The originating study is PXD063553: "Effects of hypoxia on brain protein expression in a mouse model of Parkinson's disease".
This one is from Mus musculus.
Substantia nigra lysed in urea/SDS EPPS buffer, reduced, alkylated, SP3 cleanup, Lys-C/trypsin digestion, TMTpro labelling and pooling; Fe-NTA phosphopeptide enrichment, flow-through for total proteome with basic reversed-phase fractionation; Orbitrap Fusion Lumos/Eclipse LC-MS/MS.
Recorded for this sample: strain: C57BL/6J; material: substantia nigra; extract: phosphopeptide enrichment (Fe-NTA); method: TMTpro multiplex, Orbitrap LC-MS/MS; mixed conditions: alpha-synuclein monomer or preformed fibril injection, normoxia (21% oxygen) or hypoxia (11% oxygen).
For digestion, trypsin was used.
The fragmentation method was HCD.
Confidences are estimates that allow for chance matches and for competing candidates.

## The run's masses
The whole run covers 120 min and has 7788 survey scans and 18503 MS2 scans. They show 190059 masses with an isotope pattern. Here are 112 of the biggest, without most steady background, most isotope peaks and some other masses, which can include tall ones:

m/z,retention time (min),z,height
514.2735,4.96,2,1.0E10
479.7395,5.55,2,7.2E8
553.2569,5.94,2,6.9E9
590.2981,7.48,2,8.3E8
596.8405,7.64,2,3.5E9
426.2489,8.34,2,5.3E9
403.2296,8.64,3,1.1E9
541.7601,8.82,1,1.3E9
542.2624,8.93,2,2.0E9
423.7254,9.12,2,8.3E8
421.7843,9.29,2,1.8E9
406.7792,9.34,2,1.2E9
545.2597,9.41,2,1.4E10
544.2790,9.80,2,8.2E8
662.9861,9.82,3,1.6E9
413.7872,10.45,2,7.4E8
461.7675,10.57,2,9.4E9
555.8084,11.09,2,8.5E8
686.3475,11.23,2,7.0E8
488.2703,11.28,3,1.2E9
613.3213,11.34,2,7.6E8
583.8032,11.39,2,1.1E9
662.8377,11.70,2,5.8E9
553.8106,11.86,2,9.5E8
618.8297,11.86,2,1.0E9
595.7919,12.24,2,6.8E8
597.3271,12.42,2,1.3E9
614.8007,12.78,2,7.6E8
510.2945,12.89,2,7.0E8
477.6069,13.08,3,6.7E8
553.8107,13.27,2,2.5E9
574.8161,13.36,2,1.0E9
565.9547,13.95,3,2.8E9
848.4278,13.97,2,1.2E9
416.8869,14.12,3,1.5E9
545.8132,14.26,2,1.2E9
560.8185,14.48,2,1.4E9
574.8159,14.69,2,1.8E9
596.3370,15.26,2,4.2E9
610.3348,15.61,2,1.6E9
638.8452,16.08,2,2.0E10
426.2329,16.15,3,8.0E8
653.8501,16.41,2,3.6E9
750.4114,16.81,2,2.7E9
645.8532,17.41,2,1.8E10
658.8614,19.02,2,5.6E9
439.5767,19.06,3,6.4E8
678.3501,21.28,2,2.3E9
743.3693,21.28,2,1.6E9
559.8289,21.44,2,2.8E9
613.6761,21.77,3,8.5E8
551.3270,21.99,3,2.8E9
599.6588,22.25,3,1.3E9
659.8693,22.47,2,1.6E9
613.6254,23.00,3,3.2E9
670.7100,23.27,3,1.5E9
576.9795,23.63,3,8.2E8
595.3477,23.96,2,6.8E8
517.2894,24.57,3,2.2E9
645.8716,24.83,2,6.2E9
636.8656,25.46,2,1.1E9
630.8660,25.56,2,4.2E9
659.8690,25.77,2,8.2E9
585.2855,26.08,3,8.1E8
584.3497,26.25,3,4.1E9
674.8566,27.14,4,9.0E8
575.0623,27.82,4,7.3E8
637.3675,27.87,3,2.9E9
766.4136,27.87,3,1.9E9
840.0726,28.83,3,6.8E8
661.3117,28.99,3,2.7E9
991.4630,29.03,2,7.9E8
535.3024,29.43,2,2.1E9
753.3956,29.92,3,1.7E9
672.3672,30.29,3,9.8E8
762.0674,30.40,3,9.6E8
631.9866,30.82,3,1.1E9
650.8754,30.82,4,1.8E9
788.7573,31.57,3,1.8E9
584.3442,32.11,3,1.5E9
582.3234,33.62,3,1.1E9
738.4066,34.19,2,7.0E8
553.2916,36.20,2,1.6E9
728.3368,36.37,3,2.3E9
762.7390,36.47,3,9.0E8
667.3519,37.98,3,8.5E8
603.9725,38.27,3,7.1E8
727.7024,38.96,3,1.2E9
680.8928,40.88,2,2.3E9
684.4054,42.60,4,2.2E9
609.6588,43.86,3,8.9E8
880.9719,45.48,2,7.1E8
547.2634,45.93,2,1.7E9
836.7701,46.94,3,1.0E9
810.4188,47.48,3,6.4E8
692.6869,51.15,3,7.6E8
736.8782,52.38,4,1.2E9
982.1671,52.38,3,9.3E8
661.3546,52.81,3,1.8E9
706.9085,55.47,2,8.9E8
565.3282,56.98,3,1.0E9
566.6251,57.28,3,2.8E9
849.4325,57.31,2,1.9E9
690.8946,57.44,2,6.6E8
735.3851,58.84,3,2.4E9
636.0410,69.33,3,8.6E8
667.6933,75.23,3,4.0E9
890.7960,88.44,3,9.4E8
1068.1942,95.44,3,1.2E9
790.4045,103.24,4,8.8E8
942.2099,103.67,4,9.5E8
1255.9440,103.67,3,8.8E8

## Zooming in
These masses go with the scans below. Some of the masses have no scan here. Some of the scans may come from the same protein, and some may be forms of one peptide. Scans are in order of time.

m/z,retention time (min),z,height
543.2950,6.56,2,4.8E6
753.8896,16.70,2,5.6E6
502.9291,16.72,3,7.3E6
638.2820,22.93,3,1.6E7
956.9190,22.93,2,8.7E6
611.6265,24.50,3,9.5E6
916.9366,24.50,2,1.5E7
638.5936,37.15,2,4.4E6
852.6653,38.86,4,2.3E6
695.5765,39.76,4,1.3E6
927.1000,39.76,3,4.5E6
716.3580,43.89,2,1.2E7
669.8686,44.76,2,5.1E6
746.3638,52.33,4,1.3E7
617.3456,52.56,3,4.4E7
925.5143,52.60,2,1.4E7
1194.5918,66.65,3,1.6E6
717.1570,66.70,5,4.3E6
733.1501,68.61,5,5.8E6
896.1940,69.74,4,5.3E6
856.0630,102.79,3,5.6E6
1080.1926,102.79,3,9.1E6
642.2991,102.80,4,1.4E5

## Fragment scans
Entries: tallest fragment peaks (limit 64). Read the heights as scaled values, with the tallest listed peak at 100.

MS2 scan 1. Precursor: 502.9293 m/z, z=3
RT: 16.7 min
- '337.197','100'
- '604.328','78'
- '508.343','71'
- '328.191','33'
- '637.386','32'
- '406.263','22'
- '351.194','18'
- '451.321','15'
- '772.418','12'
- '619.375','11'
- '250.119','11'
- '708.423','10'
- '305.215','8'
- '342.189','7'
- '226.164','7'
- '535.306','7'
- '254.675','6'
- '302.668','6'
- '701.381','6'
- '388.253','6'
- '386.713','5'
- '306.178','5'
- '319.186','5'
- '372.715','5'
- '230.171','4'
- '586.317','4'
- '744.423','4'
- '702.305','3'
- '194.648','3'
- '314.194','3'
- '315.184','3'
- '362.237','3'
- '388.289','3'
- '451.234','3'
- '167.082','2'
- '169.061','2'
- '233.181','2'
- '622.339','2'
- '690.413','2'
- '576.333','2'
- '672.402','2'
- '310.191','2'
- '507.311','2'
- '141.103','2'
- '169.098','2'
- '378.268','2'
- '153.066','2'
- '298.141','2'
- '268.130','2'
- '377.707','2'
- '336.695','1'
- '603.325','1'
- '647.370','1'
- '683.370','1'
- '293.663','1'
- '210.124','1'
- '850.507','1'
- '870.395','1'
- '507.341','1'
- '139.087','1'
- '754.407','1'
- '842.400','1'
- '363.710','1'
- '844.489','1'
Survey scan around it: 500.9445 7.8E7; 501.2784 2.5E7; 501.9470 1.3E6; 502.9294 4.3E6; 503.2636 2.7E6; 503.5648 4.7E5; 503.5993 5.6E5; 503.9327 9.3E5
Matched peaks:
- y1, 451.32
- y1^2, 226.16
- y2, 508.34
- y2^2, 254.68
- y3, 637.39
- y4, 708.42
- b1, 406.26
- b2, 535.31
- b3, 702.31
- b5, 870.40
- y3-H2O, 619.38
- y3-H2O^2, 310.19
- y4-H2O, 690.41
- b3-H3PO4, 604.33
- b4-H3PO4, 701.38
- b5-H3PO4, 772.42
- a1, 378.27
- a2, 507.31
- a5, 842.40
- int. PA-CO, 141.10
- int. PA, 169.10
- int. PAE, 298.14
- intact tag, 305.22
Putative peptide: (+304.21)-TES(+79.97)PAEGK(+304.21)
Chance of being right: 99%
Protein: Matrin-3 (Matr3, Q8K310)

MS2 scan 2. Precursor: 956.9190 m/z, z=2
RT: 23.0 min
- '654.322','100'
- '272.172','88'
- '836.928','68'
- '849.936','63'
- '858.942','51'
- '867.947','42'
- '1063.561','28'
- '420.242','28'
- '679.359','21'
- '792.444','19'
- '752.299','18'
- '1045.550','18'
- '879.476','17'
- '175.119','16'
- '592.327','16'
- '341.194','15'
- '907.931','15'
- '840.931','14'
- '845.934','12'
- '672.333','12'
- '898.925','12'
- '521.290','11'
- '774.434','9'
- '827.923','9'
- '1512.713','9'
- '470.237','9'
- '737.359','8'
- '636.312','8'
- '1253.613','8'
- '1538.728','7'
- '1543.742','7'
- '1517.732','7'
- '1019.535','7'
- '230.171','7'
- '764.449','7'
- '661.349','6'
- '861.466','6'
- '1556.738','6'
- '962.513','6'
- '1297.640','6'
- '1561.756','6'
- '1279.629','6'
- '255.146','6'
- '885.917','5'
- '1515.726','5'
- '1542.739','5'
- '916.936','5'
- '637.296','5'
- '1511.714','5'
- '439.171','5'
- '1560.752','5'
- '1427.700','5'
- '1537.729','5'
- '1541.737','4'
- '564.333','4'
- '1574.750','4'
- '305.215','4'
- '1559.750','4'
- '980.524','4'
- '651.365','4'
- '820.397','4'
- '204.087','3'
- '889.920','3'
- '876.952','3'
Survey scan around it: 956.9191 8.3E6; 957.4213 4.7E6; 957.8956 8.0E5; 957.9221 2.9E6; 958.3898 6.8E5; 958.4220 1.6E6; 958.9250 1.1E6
Matched peaks:
- y1, 175.12
- y2, 272.17
- y3, 439.17
- y6, 752.30
- b1, 420.24
- b2, 521.29
- b3, 592.33
- b4, 679.36
- b5, 792.44
- b6, 879.48
- b7, 980.52
- y2-NH3, 255.15
- y3-H3PO4, 341.19
- y4-H3PO4, 470.24
- y6-H3PO4, 654.32
- b4-H2O, 661.35
- b5-H2O, 774.43
- b6-H2O, 861.47
- b7-H2O, 962.51
- b8-H3PO4, 1063.56
- a3, 564.33
- a4, 651.37
- a5, 764.45
- precursor-H3PO4^2, 907.93
- intact tag, 305.22
Putative peptide: (+304.21)-DTASLSTT(+79.97)PSES(+79.97)PR
Chance of being right: 98%
Protein: Gephyrin (Gphn, Q8BUV3)

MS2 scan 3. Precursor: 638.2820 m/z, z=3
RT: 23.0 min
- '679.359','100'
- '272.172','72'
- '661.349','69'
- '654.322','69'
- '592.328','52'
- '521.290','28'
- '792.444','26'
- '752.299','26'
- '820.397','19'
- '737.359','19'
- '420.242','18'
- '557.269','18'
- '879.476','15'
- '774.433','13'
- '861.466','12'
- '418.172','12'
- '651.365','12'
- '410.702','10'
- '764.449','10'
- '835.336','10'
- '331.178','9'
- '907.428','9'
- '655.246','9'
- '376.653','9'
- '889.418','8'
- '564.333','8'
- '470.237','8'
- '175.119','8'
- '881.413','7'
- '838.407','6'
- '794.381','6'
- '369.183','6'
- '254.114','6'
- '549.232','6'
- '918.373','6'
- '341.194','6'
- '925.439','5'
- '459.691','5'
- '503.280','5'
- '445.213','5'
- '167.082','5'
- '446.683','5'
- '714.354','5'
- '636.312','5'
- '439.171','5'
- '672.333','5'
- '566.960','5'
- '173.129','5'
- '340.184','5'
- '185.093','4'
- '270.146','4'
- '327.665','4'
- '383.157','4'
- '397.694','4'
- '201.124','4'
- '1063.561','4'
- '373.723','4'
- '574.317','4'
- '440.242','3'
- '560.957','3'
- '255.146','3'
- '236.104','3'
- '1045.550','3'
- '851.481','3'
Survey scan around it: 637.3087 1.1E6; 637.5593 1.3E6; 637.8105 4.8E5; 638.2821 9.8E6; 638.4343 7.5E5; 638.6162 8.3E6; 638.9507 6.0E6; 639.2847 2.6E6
The same neutral mass as scan 2, in a different charge state and at about the same time. Shared peaks include scan 2's b3, b4, b5, b6, y1, y2, y3 and y6.
Matched peaks:
- y1, 175.12
- y2, 272.17
- y3, 439.17
- y5, 655.25
- y6, 752.30
- y6^2, 376.65
- b1, 420.24
- b2, 521.29
- b3, 592.33
- b4, 679.36
- b5, 792.44
- b6, 879.48
- y2-NH3, 255.15
- y3-H3PO4, 341.19
- y4-H3PO4, 470.24
- y5-H3PO4, 557.27
- y6-H3PO4, 654.32
- y6-H3PO4^2, 327.67
- y7-H3PO4, 835.34
- y7-H3PO4^2, 418.17
- b2-H2O, 503.28
- b3-H2O, 574.32
- b4-H2O, 661.35
- b5-H2O, 774.43
- b6-H2O, 861.47
- b8-H3PO4, 1063.56
- a3, 564.33
- a4, 651.37
- a5, 764.45
- a6, 851.48
- int. PS-H2O, 167.08
- int. SL-CO, 173.13
- int. PS, 185.09
- int. SL, 201.12
Putative peptide: (+304.21)-DTASLSTT(+79.97)PSES(+79.97)PR
Chance of being right: 98%
Protein: Gephyrin (Gphn, Q8BUV3)

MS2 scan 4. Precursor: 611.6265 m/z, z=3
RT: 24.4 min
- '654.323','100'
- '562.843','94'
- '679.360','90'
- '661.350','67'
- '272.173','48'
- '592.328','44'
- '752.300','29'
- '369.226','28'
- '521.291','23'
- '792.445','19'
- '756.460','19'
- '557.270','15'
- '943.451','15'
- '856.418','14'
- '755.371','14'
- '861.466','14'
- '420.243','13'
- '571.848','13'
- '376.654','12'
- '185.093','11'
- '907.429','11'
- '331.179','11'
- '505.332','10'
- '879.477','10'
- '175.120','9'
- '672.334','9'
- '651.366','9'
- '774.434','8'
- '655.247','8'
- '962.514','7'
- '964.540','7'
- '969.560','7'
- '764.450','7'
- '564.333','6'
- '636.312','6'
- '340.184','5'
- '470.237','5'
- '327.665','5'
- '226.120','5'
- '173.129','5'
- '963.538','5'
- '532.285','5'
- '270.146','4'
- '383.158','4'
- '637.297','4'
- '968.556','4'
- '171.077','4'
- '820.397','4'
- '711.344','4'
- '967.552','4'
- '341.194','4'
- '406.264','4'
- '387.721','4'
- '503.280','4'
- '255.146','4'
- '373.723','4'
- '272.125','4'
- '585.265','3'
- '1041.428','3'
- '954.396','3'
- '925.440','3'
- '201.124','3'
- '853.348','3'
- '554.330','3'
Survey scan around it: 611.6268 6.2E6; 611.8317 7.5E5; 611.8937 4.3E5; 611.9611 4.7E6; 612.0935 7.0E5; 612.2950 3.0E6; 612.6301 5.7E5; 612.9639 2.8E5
Against scan 2, the neutral mass is about 79.97 Da lighter. The peaks in common include that scan's b2, b3, b4, b5, b6, y1, y2 and y6.
Matched peaks:
- y1, 175.12
- y2, 272.17
- y5, 655.25
- y6, 752.30
- y6^2, 376.65
- y7, 853.35
- y8, 954.40
- y9, 1041.43
- b1, 420.24
- b2, 521.29
- b3, 592.33
- b4, 679.36
- b5, 792.45
- b6, 879.48
- y2-NH3, 255.15
- y3-H3PO4, 341.19
- y4-H3PO4, 470.24
- y5-H3PO4, 557.27
- y6-H3PO4, 654.32
- y6-H3PO4^2, 327.67
- y7-H3PO4, 755.37
- y8-H3PO4, 856.42
- y9-H3PO4, 943.45
- b2-H2O, 503.28
- b4-H2O, 661.35
- b5-H2O, 774.43
- b6-H2O, 861.47
- b7-H2O, 962.51
- a3, 564.33
- a4, 651.37
- a5, 764.45
- int. SL-CO, 173.13
- int. PS, 185.09
- int. SL, 201.12
Putative peptide: (+304.21)-DTASLSTTPSES(+79.97)PR
Chance of being right: 95%
Protein: Gephyrin (Gphn, Q8BUV3)

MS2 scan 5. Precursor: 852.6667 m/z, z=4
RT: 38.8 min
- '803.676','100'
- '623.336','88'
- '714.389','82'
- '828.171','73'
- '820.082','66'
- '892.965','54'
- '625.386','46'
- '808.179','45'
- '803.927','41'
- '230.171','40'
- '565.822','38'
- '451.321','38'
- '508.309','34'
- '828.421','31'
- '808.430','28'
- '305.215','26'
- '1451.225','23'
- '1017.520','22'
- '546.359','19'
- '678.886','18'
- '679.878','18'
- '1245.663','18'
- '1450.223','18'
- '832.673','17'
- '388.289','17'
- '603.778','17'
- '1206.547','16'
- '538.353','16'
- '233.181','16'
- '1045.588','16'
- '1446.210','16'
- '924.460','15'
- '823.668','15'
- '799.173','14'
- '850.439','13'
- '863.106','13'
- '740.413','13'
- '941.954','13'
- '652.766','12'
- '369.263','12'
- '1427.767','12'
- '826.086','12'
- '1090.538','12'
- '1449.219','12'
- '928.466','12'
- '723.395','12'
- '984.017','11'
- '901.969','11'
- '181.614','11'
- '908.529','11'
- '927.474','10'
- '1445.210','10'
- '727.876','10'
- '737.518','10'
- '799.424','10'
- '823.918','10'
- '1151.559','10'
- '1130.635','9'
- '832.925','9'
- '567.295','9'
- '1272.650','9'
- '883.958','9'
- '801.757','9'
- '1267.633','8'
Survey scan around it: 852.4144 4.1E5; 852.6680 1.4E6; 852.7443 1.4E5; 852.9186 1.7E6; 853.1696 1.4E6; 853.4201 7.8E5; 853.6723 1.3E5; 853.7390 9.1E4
Matched peaks:
- y1, 451.32
- y2, 538.35
- y3, 625.39
- y4, 740.41
- y7^2, 727.88
- y11^2, 941.95
- b1, 737.52
- b1^2, 369.26
- b3^2, 508.31
- b4, 1130.64
- b4^2, 565.82
- b5, 1245.66
- b5^2, 623.34
- b6^2, 679.88
- y6-H3PO4, 924.46
- y7-H3PO4^2, 678.89
- y11-H3PO4^2, 892.97
- b7-H3PO4, 1427.77
- b7-H3PO4^2, 714.39
- b11-H3PO4^2, 928.47
- precursor-H3PO4^4, 828.17
- intact tag, 305.22
- precursor-H3PO4^4 13C, 828.42
Putative peptide: (+304.21)-K(+304.21)YDDDIS(+79.97)PSEDK(+304.21)DS(+79.97)DSSK(+304.21)
Chance of being right: 99%
Protein: Kinesin light chain 1 (Klc1, O88447)

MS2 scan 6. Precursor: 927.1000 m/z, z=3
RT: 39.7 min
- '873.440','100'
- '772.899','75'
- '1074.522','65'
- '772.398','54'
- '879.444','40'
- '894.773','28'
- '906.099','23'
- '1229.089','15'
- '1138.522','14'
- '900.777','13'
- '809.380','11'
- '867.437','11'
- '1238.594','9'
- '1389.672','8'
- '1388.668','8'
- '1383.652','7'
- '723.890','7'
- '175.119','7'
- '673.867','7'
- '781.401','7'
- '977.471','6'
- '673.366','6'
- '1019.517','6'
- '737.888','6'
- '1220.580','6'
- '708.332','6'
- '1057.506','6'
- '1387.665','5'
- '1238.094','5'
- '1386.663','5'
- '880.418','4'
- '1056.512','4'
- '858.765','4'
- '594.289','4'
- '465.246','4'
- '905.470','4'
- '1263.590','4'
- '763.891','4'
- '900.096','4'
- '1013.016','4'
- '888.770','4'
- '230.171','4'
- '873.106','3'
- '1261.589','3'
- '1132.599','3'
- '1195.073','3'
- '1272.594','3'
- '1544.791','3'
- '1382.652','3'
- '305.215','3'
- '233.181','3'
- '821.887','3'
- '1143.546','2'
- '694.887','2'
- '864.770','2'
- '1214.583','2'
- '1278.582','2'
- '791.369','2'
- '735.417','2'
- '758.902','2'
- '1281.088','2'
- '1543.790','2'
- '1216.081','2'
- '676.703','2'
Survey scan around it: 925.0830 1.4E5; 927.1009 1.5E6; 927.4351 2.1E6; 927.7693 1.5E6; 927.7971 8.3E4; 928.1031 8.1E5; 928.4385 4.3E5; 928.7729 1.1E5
Matched peaks:
- y1, 175.12
- y10, 1138.52
- b1, 465.25
- b2, 594.29
- b3, 708.33
- b4, 809.38
- b6, 1019.52
- b7, 1132.60
- b9^2, 673.37
- b10^2, 737.89
- y8-CH4SO, 880.42
- y9-CH4SO, 977.47
- y10-CH4SO, 1074.52
- b4-H2O, 791.37
- b11-H3PO4, 1543.79
- b11-H3PO4^2, 772.40
- intact tag, 305.22
- b9^2 13C, 673.87
- b11-H3PO4^2 13C, 772.90
- b11-H3PO4 13C, 1544.79
Putative peptide: (+304.21)-C(+57.02)ENTPLIGRES(+79.97)PPPSYTSSM(+15.99)R
Chance of being right: 98%
Protein: Protein tweety homolog 3 (Ttyh3, Q6P5F7)

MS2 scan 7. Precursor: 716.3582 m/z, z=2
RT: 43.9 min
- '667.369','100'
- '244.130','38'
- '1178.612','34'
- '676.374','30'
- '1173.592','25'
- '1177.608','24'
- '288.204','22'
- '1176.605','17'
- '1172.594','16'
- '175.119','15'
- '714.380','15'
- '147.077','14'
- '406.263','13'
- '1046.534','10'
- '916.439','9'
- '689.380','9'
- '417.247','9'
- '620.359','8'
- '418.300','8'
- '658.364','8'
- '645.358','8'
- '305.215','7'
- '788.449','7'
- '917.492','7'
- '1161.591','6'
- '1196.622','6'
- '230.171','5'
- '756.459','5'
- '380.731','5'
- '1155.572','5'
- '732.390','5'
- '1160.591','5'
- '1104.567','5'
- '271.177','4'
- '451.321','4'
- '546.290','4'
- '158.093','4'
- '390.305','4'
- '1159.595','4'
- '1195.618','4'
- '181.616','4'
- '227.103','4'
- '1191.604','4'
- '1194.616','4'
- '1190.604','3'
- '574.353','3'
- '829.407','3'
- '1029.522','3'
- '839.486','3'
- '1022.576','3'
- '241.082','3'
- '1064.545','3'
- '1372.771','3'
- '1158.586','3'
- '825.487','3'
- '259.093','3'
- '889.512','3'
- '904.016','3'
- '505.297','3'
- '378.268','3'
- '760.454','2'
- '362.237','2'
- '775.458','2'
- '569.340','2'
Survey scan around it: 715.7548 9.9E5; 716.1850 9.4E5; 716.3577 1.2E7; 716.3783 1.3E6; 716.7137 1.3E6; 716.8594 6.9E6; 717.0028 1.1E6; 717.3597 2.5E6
Matched peaks:
- y1, 175.12
- y2, 288.20
- y3, 417.25
- y4, 546.29
- y5, 645.36
- b1, 418.30
- b3, 620.36
- y1-NH3, 158.09
- y2-NH3, 271.18
- y6-H3PO4, 714.38
- y7-H3PO4, 829.41
- y8-H3PO4, 916.44
- b4-H3PO4, 689.38
- b5-H3PO4, 788.45
- b6-H3PO4, 917.49
- b7-H3PO4, 1046.53
- a1, 390.31
- precursor-H3PO4^2, 667.37
- int. EE-H2O, 241.08
- int. EE, 259.09
- intact tag, 305.22
Putative peptide: (+304.21)-LSDS(+79.97)VEELR
Chance of being right: 98%
Protein: Isoform 2 of Mitochondrial import receptor subunit TOM34 (Tomm34, Q9CYG7-2)

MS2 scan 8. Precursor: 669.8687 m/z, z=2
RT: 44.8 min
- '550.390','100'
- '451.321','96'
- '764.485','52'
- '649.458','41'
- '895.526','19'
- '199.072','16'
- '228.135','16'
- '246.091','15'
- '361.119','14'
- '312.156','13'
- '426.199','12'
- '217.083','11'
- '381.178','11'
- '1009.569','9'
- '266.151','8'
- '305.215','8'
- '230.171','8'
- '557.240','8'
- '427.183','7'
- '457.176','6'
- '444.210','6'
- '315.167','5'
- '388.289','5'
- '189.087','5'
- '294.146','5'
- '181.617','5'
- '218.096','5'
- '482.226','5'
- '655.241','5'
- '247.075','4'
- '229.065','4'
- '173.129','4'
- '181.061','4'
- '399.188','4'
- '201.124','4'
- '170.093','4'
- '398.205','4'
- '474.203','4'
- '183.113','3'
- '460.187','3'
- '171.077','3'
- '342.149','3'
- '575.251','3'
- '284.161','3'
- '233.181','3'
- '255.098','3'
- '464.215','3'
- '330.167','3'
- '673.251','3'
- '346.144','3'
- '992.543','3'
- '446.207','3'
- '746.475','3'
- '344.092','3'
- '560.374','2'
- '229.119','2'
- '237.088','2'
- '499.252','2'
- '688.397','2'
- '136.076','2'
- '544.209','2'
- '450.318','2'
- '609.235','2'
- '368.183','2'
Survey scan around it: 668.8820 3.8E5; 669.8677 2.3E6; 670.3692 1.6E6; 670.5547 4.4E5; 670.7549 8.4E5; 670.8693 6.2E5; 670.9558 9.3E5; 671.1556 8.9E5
Matched peaks:
- y1, 451.32
- y2, 550.39
- y3, 649.46
- y4, 764.49
- y5, 895.53
- y6, 1009.57
- b2, 217.08
- b3, 330.17
- b4, 444.21
- b5, 575.25
- y4-H2O, 746.48
- y6-NH3, 992.54
- b2-H2O, 199.07
- b3-H2O, 312.16
- b4-H2O, 426.20
- b4-NH3, 427.18
- b5-H2O, 557.24
- b6-NH3, 673.25
- a2, 189.09
- int. SL-CO, 173.13
- int. SL-H2O, 183.11
- int. SL, 201.12
- int. NM-CO, 218.10
- int. LN, 228.14
- int. NM, 246.09
- int. MD, 247.08
- int. SLN, 315.17
- int. MDV, 346.14
- int. NMD, 361.12
- int. SLNM, 446.21
- int. NMDV, 460.19
- int. LNMD, 474.20
- intact tag, 305.22
Putative peptide: ESLNMDVVK(+304.21)
Chance of being right: 99%
Protein: Kinesin light chain 1 (Klc1, O88447)

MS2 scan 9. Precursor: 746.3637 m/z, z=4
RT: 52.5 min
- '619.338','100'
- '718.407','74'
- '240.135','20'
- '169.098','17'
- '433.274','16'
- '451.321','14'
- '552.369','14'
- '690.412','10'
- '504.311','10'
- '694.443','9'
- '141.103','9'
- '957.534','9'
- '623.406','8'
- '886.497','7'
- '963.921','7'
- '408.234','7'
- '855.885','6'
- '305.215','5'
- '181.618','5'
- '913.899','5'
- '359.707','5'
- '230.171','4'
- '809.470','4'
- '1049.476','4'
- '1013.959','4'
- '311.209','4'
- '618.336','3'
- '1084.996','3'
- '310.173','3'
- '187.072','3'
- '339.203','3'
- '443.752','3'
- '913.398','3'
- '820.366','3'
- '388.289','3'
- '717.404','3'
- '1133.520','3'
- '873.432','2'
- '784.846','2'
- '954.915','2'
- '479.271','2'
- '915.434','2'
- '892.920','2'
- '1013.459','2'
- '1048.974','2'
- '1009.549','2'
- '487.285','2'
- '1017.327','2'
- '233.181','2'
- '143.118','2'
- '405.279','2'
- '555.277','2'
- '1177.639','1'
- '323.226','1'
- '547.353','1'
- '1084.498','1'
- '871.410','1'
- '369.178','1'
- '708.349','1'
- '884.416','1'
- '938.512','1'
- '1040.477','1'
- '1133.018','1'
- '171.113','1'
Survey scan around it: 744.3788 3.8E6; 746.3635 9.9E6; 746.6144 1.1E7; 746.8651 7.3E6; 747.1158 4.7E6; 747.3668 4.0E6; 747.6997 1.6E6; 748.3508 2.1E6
Matched peaks: none
Putative peptide: no confident match

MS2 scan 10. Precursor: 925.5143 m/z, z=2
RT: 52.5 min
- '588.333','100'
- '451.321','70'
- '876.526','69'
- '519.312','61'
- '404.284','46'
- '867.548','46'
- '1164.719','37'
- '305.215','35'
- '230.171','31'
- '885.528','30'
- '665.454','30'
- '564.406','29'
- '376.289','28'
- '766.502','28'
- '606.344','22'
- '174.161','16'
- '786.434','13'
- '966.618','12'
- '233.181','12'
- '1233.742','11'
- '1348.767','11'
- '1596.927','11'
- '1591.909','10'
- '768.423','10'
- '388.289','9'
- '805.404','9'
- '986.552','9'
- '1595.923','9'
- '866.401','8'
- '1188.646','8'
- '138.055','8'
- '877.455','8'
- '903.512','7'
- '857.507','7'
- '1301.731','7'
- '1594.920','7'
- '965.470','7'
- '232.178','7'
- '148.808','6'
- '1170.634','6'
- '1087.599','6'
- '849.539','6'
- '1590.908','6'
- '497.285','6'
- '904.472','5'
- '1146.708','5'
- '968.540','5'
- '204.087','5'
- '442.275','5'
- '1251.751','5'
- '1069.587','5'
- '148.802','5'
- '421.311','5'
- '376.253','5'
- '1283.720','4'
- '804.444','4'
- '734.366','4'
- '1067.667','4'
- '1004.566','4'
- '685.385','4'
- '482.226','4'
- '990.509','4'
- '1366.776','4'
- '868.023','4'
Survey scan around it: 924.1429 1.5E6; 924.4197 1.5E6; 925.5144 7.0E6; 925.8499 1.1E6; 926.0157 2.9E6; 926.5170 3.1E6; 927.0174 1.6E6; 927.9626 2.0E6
Matched peaks:
- y1, 451.32
- y2, 564.41
- y3, 665.45
- y4, 766.50
- y5, 867.55
- y6, 966.62
- y7, 1067.67
- y8, 1164.72
- b1, 404.28
- b2, 519.31
- y5-H2O, 849.54
- y8-H2O, 1146.71
- y9-H3PO4, 1233.74
- y10-H3PO4, 1348.77
- b3-H3PO4, 588.33
- b4-H3PO4, 685.39
- b5-H3PO4, 786.43
- b5-H2O, 866.40
- b6-H2O, 965.47
- b7-H3PO4, 986.55
- b8-H3PO4, 1087.60
- b9-H3PO4, 1188.65
- b10-H3PO4, 1301.73
- a1, 376.29
- precursor-H3PO4^2, 876.53
- intact tag, 305.22
Putative peptide: (+304.21)-VDS(+79.97)PTVTTTLK(+304.21)
Chance of being right: 99%
Protein: Kinesin light chain 1 (Klc1, O88447)

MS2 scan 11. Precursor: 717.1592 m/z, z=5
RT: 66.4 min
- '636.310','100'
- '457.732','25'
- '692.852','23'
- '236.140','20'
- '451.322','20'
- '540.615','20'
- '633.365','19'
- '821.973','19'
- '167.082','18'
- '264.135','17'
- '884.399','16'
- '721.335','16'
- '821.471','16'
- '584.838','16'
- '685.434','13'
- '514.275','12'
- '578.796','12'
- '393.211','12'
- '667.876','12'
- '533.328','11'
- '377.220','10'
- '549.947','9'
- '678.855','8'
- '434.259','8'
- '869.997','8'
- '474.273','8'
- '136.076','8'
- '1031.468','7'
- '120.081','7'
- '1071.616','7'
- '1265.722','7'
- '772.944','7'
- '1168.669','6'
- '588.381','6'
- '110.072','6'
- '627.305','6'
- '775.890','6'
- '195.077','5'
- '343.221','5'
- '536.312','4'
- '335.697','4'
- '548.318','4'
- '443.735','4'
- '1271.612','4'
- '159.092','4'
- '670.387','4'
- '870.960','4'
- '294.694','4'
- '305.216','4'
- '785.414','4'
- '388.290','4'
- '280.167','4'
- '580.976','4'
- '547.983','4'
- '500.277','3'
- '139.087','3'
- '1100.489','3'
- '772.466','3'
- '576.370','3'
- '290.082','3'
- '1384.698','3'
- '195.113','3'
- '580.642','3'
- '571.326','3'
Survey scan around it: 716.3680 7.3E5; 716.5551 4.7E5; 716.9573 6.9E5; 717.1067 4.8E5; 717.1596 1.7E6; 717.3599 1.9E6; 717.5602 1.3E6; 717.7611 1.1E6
Matched peaks:
- y1, 451.32
- y2, 588.38
- y2^2, 294.69
- y3, 685.43
- y3^2, 343.22
- y4, 772.47
- y7, 1071.62
- y7^2, 536.31
- y8, 1168.67
- y8^2, 584.84
- y9, 1265.72
- y9^2, 633.37
- y13^3, 580.64
- b1, 434.26
- b2, 533.33
- b3, 670.39
- b3^2, 335.70
- b4, 785.41
- b4^2, 393.21
- b5^2, 457.73
- b6^2, 514.28
- b7^2, 578.80
- b8, 1271.61
- b8^2, 636.31
- b9, 1384.70
- b9^2, 692.85
- y10-H3PO4^2, 667.88
- y12-H3PO4^2, 772.94
- y13-H3PO4^2, 821.47
- y14-H3PO4^2, 870.00
- b8-H2O^2, 627.31
- b11-H3PO4^2, 775.89
- int. PP, 195.11
- immonium H, 110.07
- intact tag, 305.22
- y13^3 13C, 580.98
- y13-H3PO4^2 13C, 821.97
Putative peptide: (+304.21)-EVHDELEDLPS(+79.97)PPPPLS(+79.97)PPPTTSPHK(+304.21)
Chance of being right: 99%
Protein: Gephyrin (Gphn, Q8BUV3)

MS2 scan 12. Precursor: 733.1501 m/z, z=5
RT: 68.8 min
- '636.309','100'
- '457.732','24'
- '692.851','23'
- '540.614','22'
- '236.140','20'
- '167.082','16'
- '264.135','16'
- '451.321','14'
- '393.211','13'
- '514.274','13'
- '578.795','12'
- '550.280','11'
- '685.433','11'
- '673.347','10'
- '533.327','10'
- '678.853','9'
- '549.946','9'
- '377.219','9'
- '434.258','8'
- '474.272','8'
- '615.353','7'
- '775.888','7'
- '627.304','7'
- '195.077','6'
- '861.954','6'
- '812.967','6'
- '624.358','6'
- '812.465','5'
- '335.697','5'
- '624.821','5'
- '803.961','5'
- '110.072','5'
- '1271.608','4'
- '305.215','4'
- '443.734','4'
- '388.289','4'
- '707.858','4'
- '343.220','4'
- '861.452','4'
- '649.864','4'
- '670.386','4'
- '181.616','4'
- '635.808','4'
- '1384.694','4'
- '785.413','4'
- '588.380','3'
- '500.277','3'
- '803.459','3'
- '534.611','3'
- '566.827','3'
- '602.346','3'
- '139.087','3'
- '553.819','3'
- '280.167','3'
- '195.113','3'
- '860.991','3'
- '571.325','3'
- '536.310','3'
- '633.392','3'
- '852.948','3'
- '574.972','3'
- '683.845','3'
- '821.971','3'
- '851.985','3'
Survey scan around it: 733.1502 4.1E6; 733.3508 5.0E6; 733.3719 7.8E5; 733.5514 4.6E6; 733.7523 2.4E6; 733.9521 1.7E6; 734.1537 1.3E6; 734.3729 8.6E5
Compared with scan 11, this peptide measures about 79.95 Da heavier. Shared peaks include that scan's b8, b8^2, b9, b9^2, y1, y2, y3 and y3^2. Moved by the same mass, divided by the ion's charge: scan 11's y8^2 to 624.82, y9^2 to 673.35.
Matched peaks:
- y1, 451.32
- y2, 588.38
- y3, 685.43
- y3^2, 343.22
- y8^2, 624.82
- y9^2, 673.35
- b1, 434.26
- b2, 533.33
- b3, 670.39
- b3^2, 335.70
- b4, 785.41
- b4^2, 393.21
- b5^2, 457.73
- b6^2, 514.27
- b7^2, 578.80
- b8, 1271.61
- b8^2, 636.31
- b9, 1384.69
- b9^2, 692.85
- y9-H3PO4^2, 624.36
- y10-H3PO4^2, 707.86
- y13-H3PO4^2, 861.45
- b8-H2O^2, 627.30
- b9-H2O^2, 683.85
- b11-H3PO4^2, 775.89
- int. PP, 195.11
- immonium H, 110.07
- intact tag, 305.22
- y13-H3PO4^2 13C, 861.95
Putative peptide: (+304.21)-EVHDELEDLPS(+79.97)PPPPLS(+79.97)PPPTTS(+79.97)PHK(+304.21)
Chance of being right: 70%
Other candidates: (+304.21)-EVHDELEDLPS(+79.97)PPPPLS(+79.97)PPPT(+79.97)TSPHK(+304.21), probability 15%; (+304.21)-EVHDELEDLPS(+79.97)PPPPLS(+79.97)PPPTT(+79.97)SPHK(+304.21), probability 10%
Too few site-determining ions to place the modification firmly.
Protein: Gephyrin (Gphn, Q8BUV3)

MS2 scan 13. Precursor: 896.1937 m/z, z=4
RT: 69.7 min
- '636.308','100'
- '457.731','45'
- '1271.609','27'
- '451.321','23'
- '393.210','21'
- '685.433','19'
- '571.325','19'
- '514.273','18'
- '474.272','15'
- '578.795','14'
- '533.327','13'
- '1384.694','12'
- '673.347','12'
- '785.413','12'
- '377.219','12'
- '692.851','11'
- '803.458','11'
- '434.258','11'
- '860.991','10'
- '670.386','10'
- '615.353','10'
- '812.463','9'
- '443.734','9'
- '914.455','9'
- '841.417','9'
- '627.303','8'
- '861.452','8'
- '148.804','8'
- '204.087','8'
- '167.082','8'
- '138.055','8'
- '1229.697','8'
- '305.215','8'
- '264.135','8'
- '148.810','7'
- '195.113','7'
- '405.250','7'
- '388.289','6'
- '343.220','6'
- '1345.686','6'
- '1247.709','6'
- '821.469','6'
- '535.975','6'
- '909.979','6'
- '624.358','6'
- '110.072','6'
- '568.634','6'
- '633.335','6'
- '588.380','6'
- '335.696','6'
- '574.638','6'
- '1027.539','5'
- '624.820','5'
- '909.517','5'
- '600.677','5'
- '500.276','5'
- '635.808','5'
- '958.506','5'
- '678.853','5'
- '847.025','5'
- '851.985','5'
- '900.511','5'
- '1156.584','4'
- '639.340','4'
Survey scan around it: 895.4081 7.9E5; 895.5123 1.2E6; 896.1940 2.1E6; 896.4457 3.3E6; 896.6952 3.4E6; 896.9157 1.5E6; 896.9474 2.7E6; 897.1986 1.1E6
Same neutral mass as scan 11, at another charge, but 3 min later. A modification may sit on another residue here, which would move the fragments between the two sites. Shared peaks include scan 11's b8, b8^2, b9, b9^2, y1, y2, y3 and y3^2.
Matched peaks:
- y1, 451.32
- y2, 588.38
- y3, 685.43
- y3^2, 343.22
- y8^2, 624.82
- y9, 1345.69
- y9^2, 673.35
- b1, 434.26
- b2, 533.33
- b3, 670.39
- b3^2, 335.70
- b4, 785.41
- b4^2, 393.21
- b5, 914.46
- b5^2, 457.73
- b6, 1027.54
- b6^2, 514.27
- b7, 1156.58
- b7^2, 578.80
- b8, 1271.61
- b8^2, 636.31
- b9, 1384.69
- b9^2, 692.85
- y9-H3PO4, 1247.71
- y9-H3PO4^2, 624.36
- y13-H3PO4^2, 861.45
- y14-H3PO4^2, 909.98
- y15-H3PO4^2, 958.51
- b8-H2O^2, 627.30
- int. PP, 195.11
- int. PPPL, 405.25
- immonium H, 110.07
- intact tag, 305.22
Putative peptide: (+304.21)-EVHDELEDLPSPPPPLS(+79.97)PPPTTS(+79.97)PHK(+304.21)
Chance of being right: 75%
Other candidates: (+304.21)-EVHDELEDLPSPPPPLS(+79.97)PPPT(+79.97)TSPHK(+304.21), probability 10%; (+304.21)-EVHDELEDLPSPPPPLS(+79.97)PPPTT(+79.97)SPHK(+304.21), probability 10%
Too few site-determining ions to place the modification firmly.
Protein: Gephyrin (Gphn, Q8BUV3)

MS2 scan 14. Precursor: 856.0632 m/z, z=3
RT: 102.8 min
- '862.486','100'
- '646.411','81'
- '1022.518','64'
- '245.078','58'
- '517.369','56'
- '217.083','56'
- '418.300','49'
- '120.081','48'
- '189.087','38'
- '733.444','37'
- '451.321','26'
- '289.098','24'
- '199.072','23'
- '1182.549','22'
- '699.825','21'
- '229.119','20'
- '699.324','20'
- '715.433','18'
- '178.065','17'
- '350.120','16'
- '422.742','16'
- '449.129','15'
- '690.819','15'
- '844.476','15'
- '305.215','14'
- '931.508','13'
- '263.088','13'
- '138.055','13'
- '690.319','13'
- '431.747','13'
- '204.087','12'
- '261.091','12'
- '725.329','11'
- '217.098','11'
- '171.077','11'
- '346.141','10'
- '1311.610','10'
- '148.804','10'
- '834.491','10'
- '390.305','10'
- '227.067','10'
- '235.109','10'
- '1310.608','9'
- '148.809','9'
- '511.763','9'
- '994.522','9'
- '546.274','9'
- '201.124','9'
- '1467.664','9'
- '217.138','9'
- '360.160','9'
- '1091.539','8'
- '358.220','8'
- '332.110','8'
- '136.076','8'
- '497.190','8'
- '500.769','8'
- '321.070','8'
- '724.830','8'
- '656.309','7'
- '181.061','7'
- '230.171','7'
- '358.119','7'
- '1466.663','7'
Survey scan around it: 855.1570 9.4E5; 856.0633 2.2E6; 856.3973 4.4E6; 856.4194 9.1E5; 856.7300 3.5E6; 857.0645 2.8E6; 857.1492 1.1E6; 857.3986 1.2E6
Matched peaks:
- y2, 263.09
- y3, 350.12
- y4, 497.19
- b1, 418.30
- b2, 517.37
- b3, 646.41
- b4, 733.44
- b5, 862.49
- b6, 1022.52
- b7, 1182.55
- b8, 1310.61
- y2-H2O, 245.08
- y3-H2O, 332.11
- b4-H2O, 715.43
- b5-H2O, 844.48
- b10-H2O, 1466.66
- a1, 390.31
- a5, 834.49
- a6, 994.52
- int. ES-CO, 189.09
- int. ES-H2O, 199.07
- int. SL, 201.12
- int. ES, 217.08
- int. FS-H2O, 217.10
- int. VE, 229.12
- int. FS, 235.11
- int. EM, 261.09
- int. C(+57.02)Q, 289.10
- int. C(+57.02)C(+57.02), 321.07
- int. VEM, 360.16
- int. C(+57.02)C(+57.02)Q, 449.13
- immonium F, 120.08
- intact tag, 305.22
- b8 13C, 1311.61
- b10-H2O 13C, 1467.66
Putative peptide: (+304.21)-LVESEC(+57.02)C(+57.02)QSSLVEMIFSED
Chance of being right: 99%
Protein: Thioredoxin domain-containing protein 17 (Txndc17, Q9CQM5)

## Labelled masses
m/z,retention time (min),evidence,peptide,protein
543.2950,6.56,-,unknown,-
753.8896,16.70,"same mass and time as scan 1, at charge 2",(+304.21)-TES(+79.97)PAEGK(+304.21),Matr3
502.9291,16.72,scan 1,(+304.21)-TES(+79.97)PAEGK(+304.21),Matr3
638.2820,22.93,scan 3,(+304.21)-DTASLSTT(+79.97)PSES(+79.97)PR,Gphn
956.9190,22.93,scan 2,(+304.21)-DTASLSTT(+79.97)PSES(+79.97)PR,Gphn
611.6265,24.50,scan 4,(+304.21)-DTASLSTTPSES(+79.97)PR,Gphn
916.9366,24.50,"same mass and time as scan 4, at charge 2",(+304.21)-DTASLSTTPSES(+79.97)PR,Gphn
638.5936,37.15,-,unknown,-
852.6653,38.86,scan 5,(+304.21)-K(+304.21)YDDDIS(+79.97)PSEDK(+304.21)DS(+79.97)DSSK(+304.21),Klc1
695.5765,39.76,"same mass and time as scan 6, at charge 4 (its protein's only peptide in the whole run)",(+304.21)-C(+57.02)ENTPLIGRES(+79.97)PPPSYTSSM(+15.99)R,Ttyh3 (rests on one peptide)
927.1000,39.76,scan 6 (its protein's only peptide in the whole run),(+304.21)-C(+57.02)ENTPLIGRES(+79.97)PPPSYTSSM(+15.99)R,Ttyh3 (rests on one peptide)
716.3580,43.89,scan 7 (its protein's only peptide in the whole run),(+304.21)-LSDS(+79.97)VEELR,Tomm34 (rests on one peptide)
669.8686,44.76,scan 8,ESLNMDVVK(+304.21),Klc1
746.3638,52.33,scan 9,unknown,-
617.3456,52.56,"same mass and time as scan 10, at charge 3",(+304.21)-VDS(+79.97)PTVTTTLK(+304.21),Klc1
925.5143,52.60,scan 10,(+304.21)-VDS(+79.97)PTVTTTLK(+304.21),Klc1
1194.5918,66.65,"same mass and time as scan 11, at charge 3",(+304.21)-EVHDELEDLPS(+79.97)PPPPLS(+79.97)PPPTTSPHK(+304.21),Gphn
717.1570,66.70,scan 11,(+304.21)-EVHDELEDLPS(+79.97)PPPPLS(+79.97)PPPTTSPHK(+304.21),Gphn
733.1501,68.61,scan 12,(+304.21)-EVHDELEDLPS(+79.97)PPPPLS(+79.97)PPPTTS(+79.97)PHK(+304.21) (site uncertain),Gphn
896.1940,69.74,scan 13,(+304.21)-EVHDELEDLPSPPPPLS(+79.97)PPPTTS(+79.97)PHK(+304.21) (site uncertain),Gphn
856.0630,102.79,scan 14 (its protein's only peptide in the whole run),(+304.21)-LVESEC(+57.02)C(+57.02)QSSLVEMIFSED,Txndc17 (rests on one peptide)
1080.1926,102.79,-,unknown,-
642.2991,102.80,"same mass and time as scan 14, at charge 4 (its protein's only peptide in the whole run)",(+304.21)-LVESEC(+57.02)C(+57.02)QSSLVEMIFSED,Txndc17 (rests on one peptide)

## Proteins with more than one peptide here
- Scans 2, 3, 4, 11, 12 and 13: 2 peptides of Gephyrin (Gphn, Q8BUV3). These scans cover residues 178-203 and 259-272 of its 769 residues.
- Scans 5, 8 and 10: 3 peptides of Kinesin light chain 1 (Klc1, O88447). These scans cover residues 156-173, 457-467 and 522-530 of its 541 residues.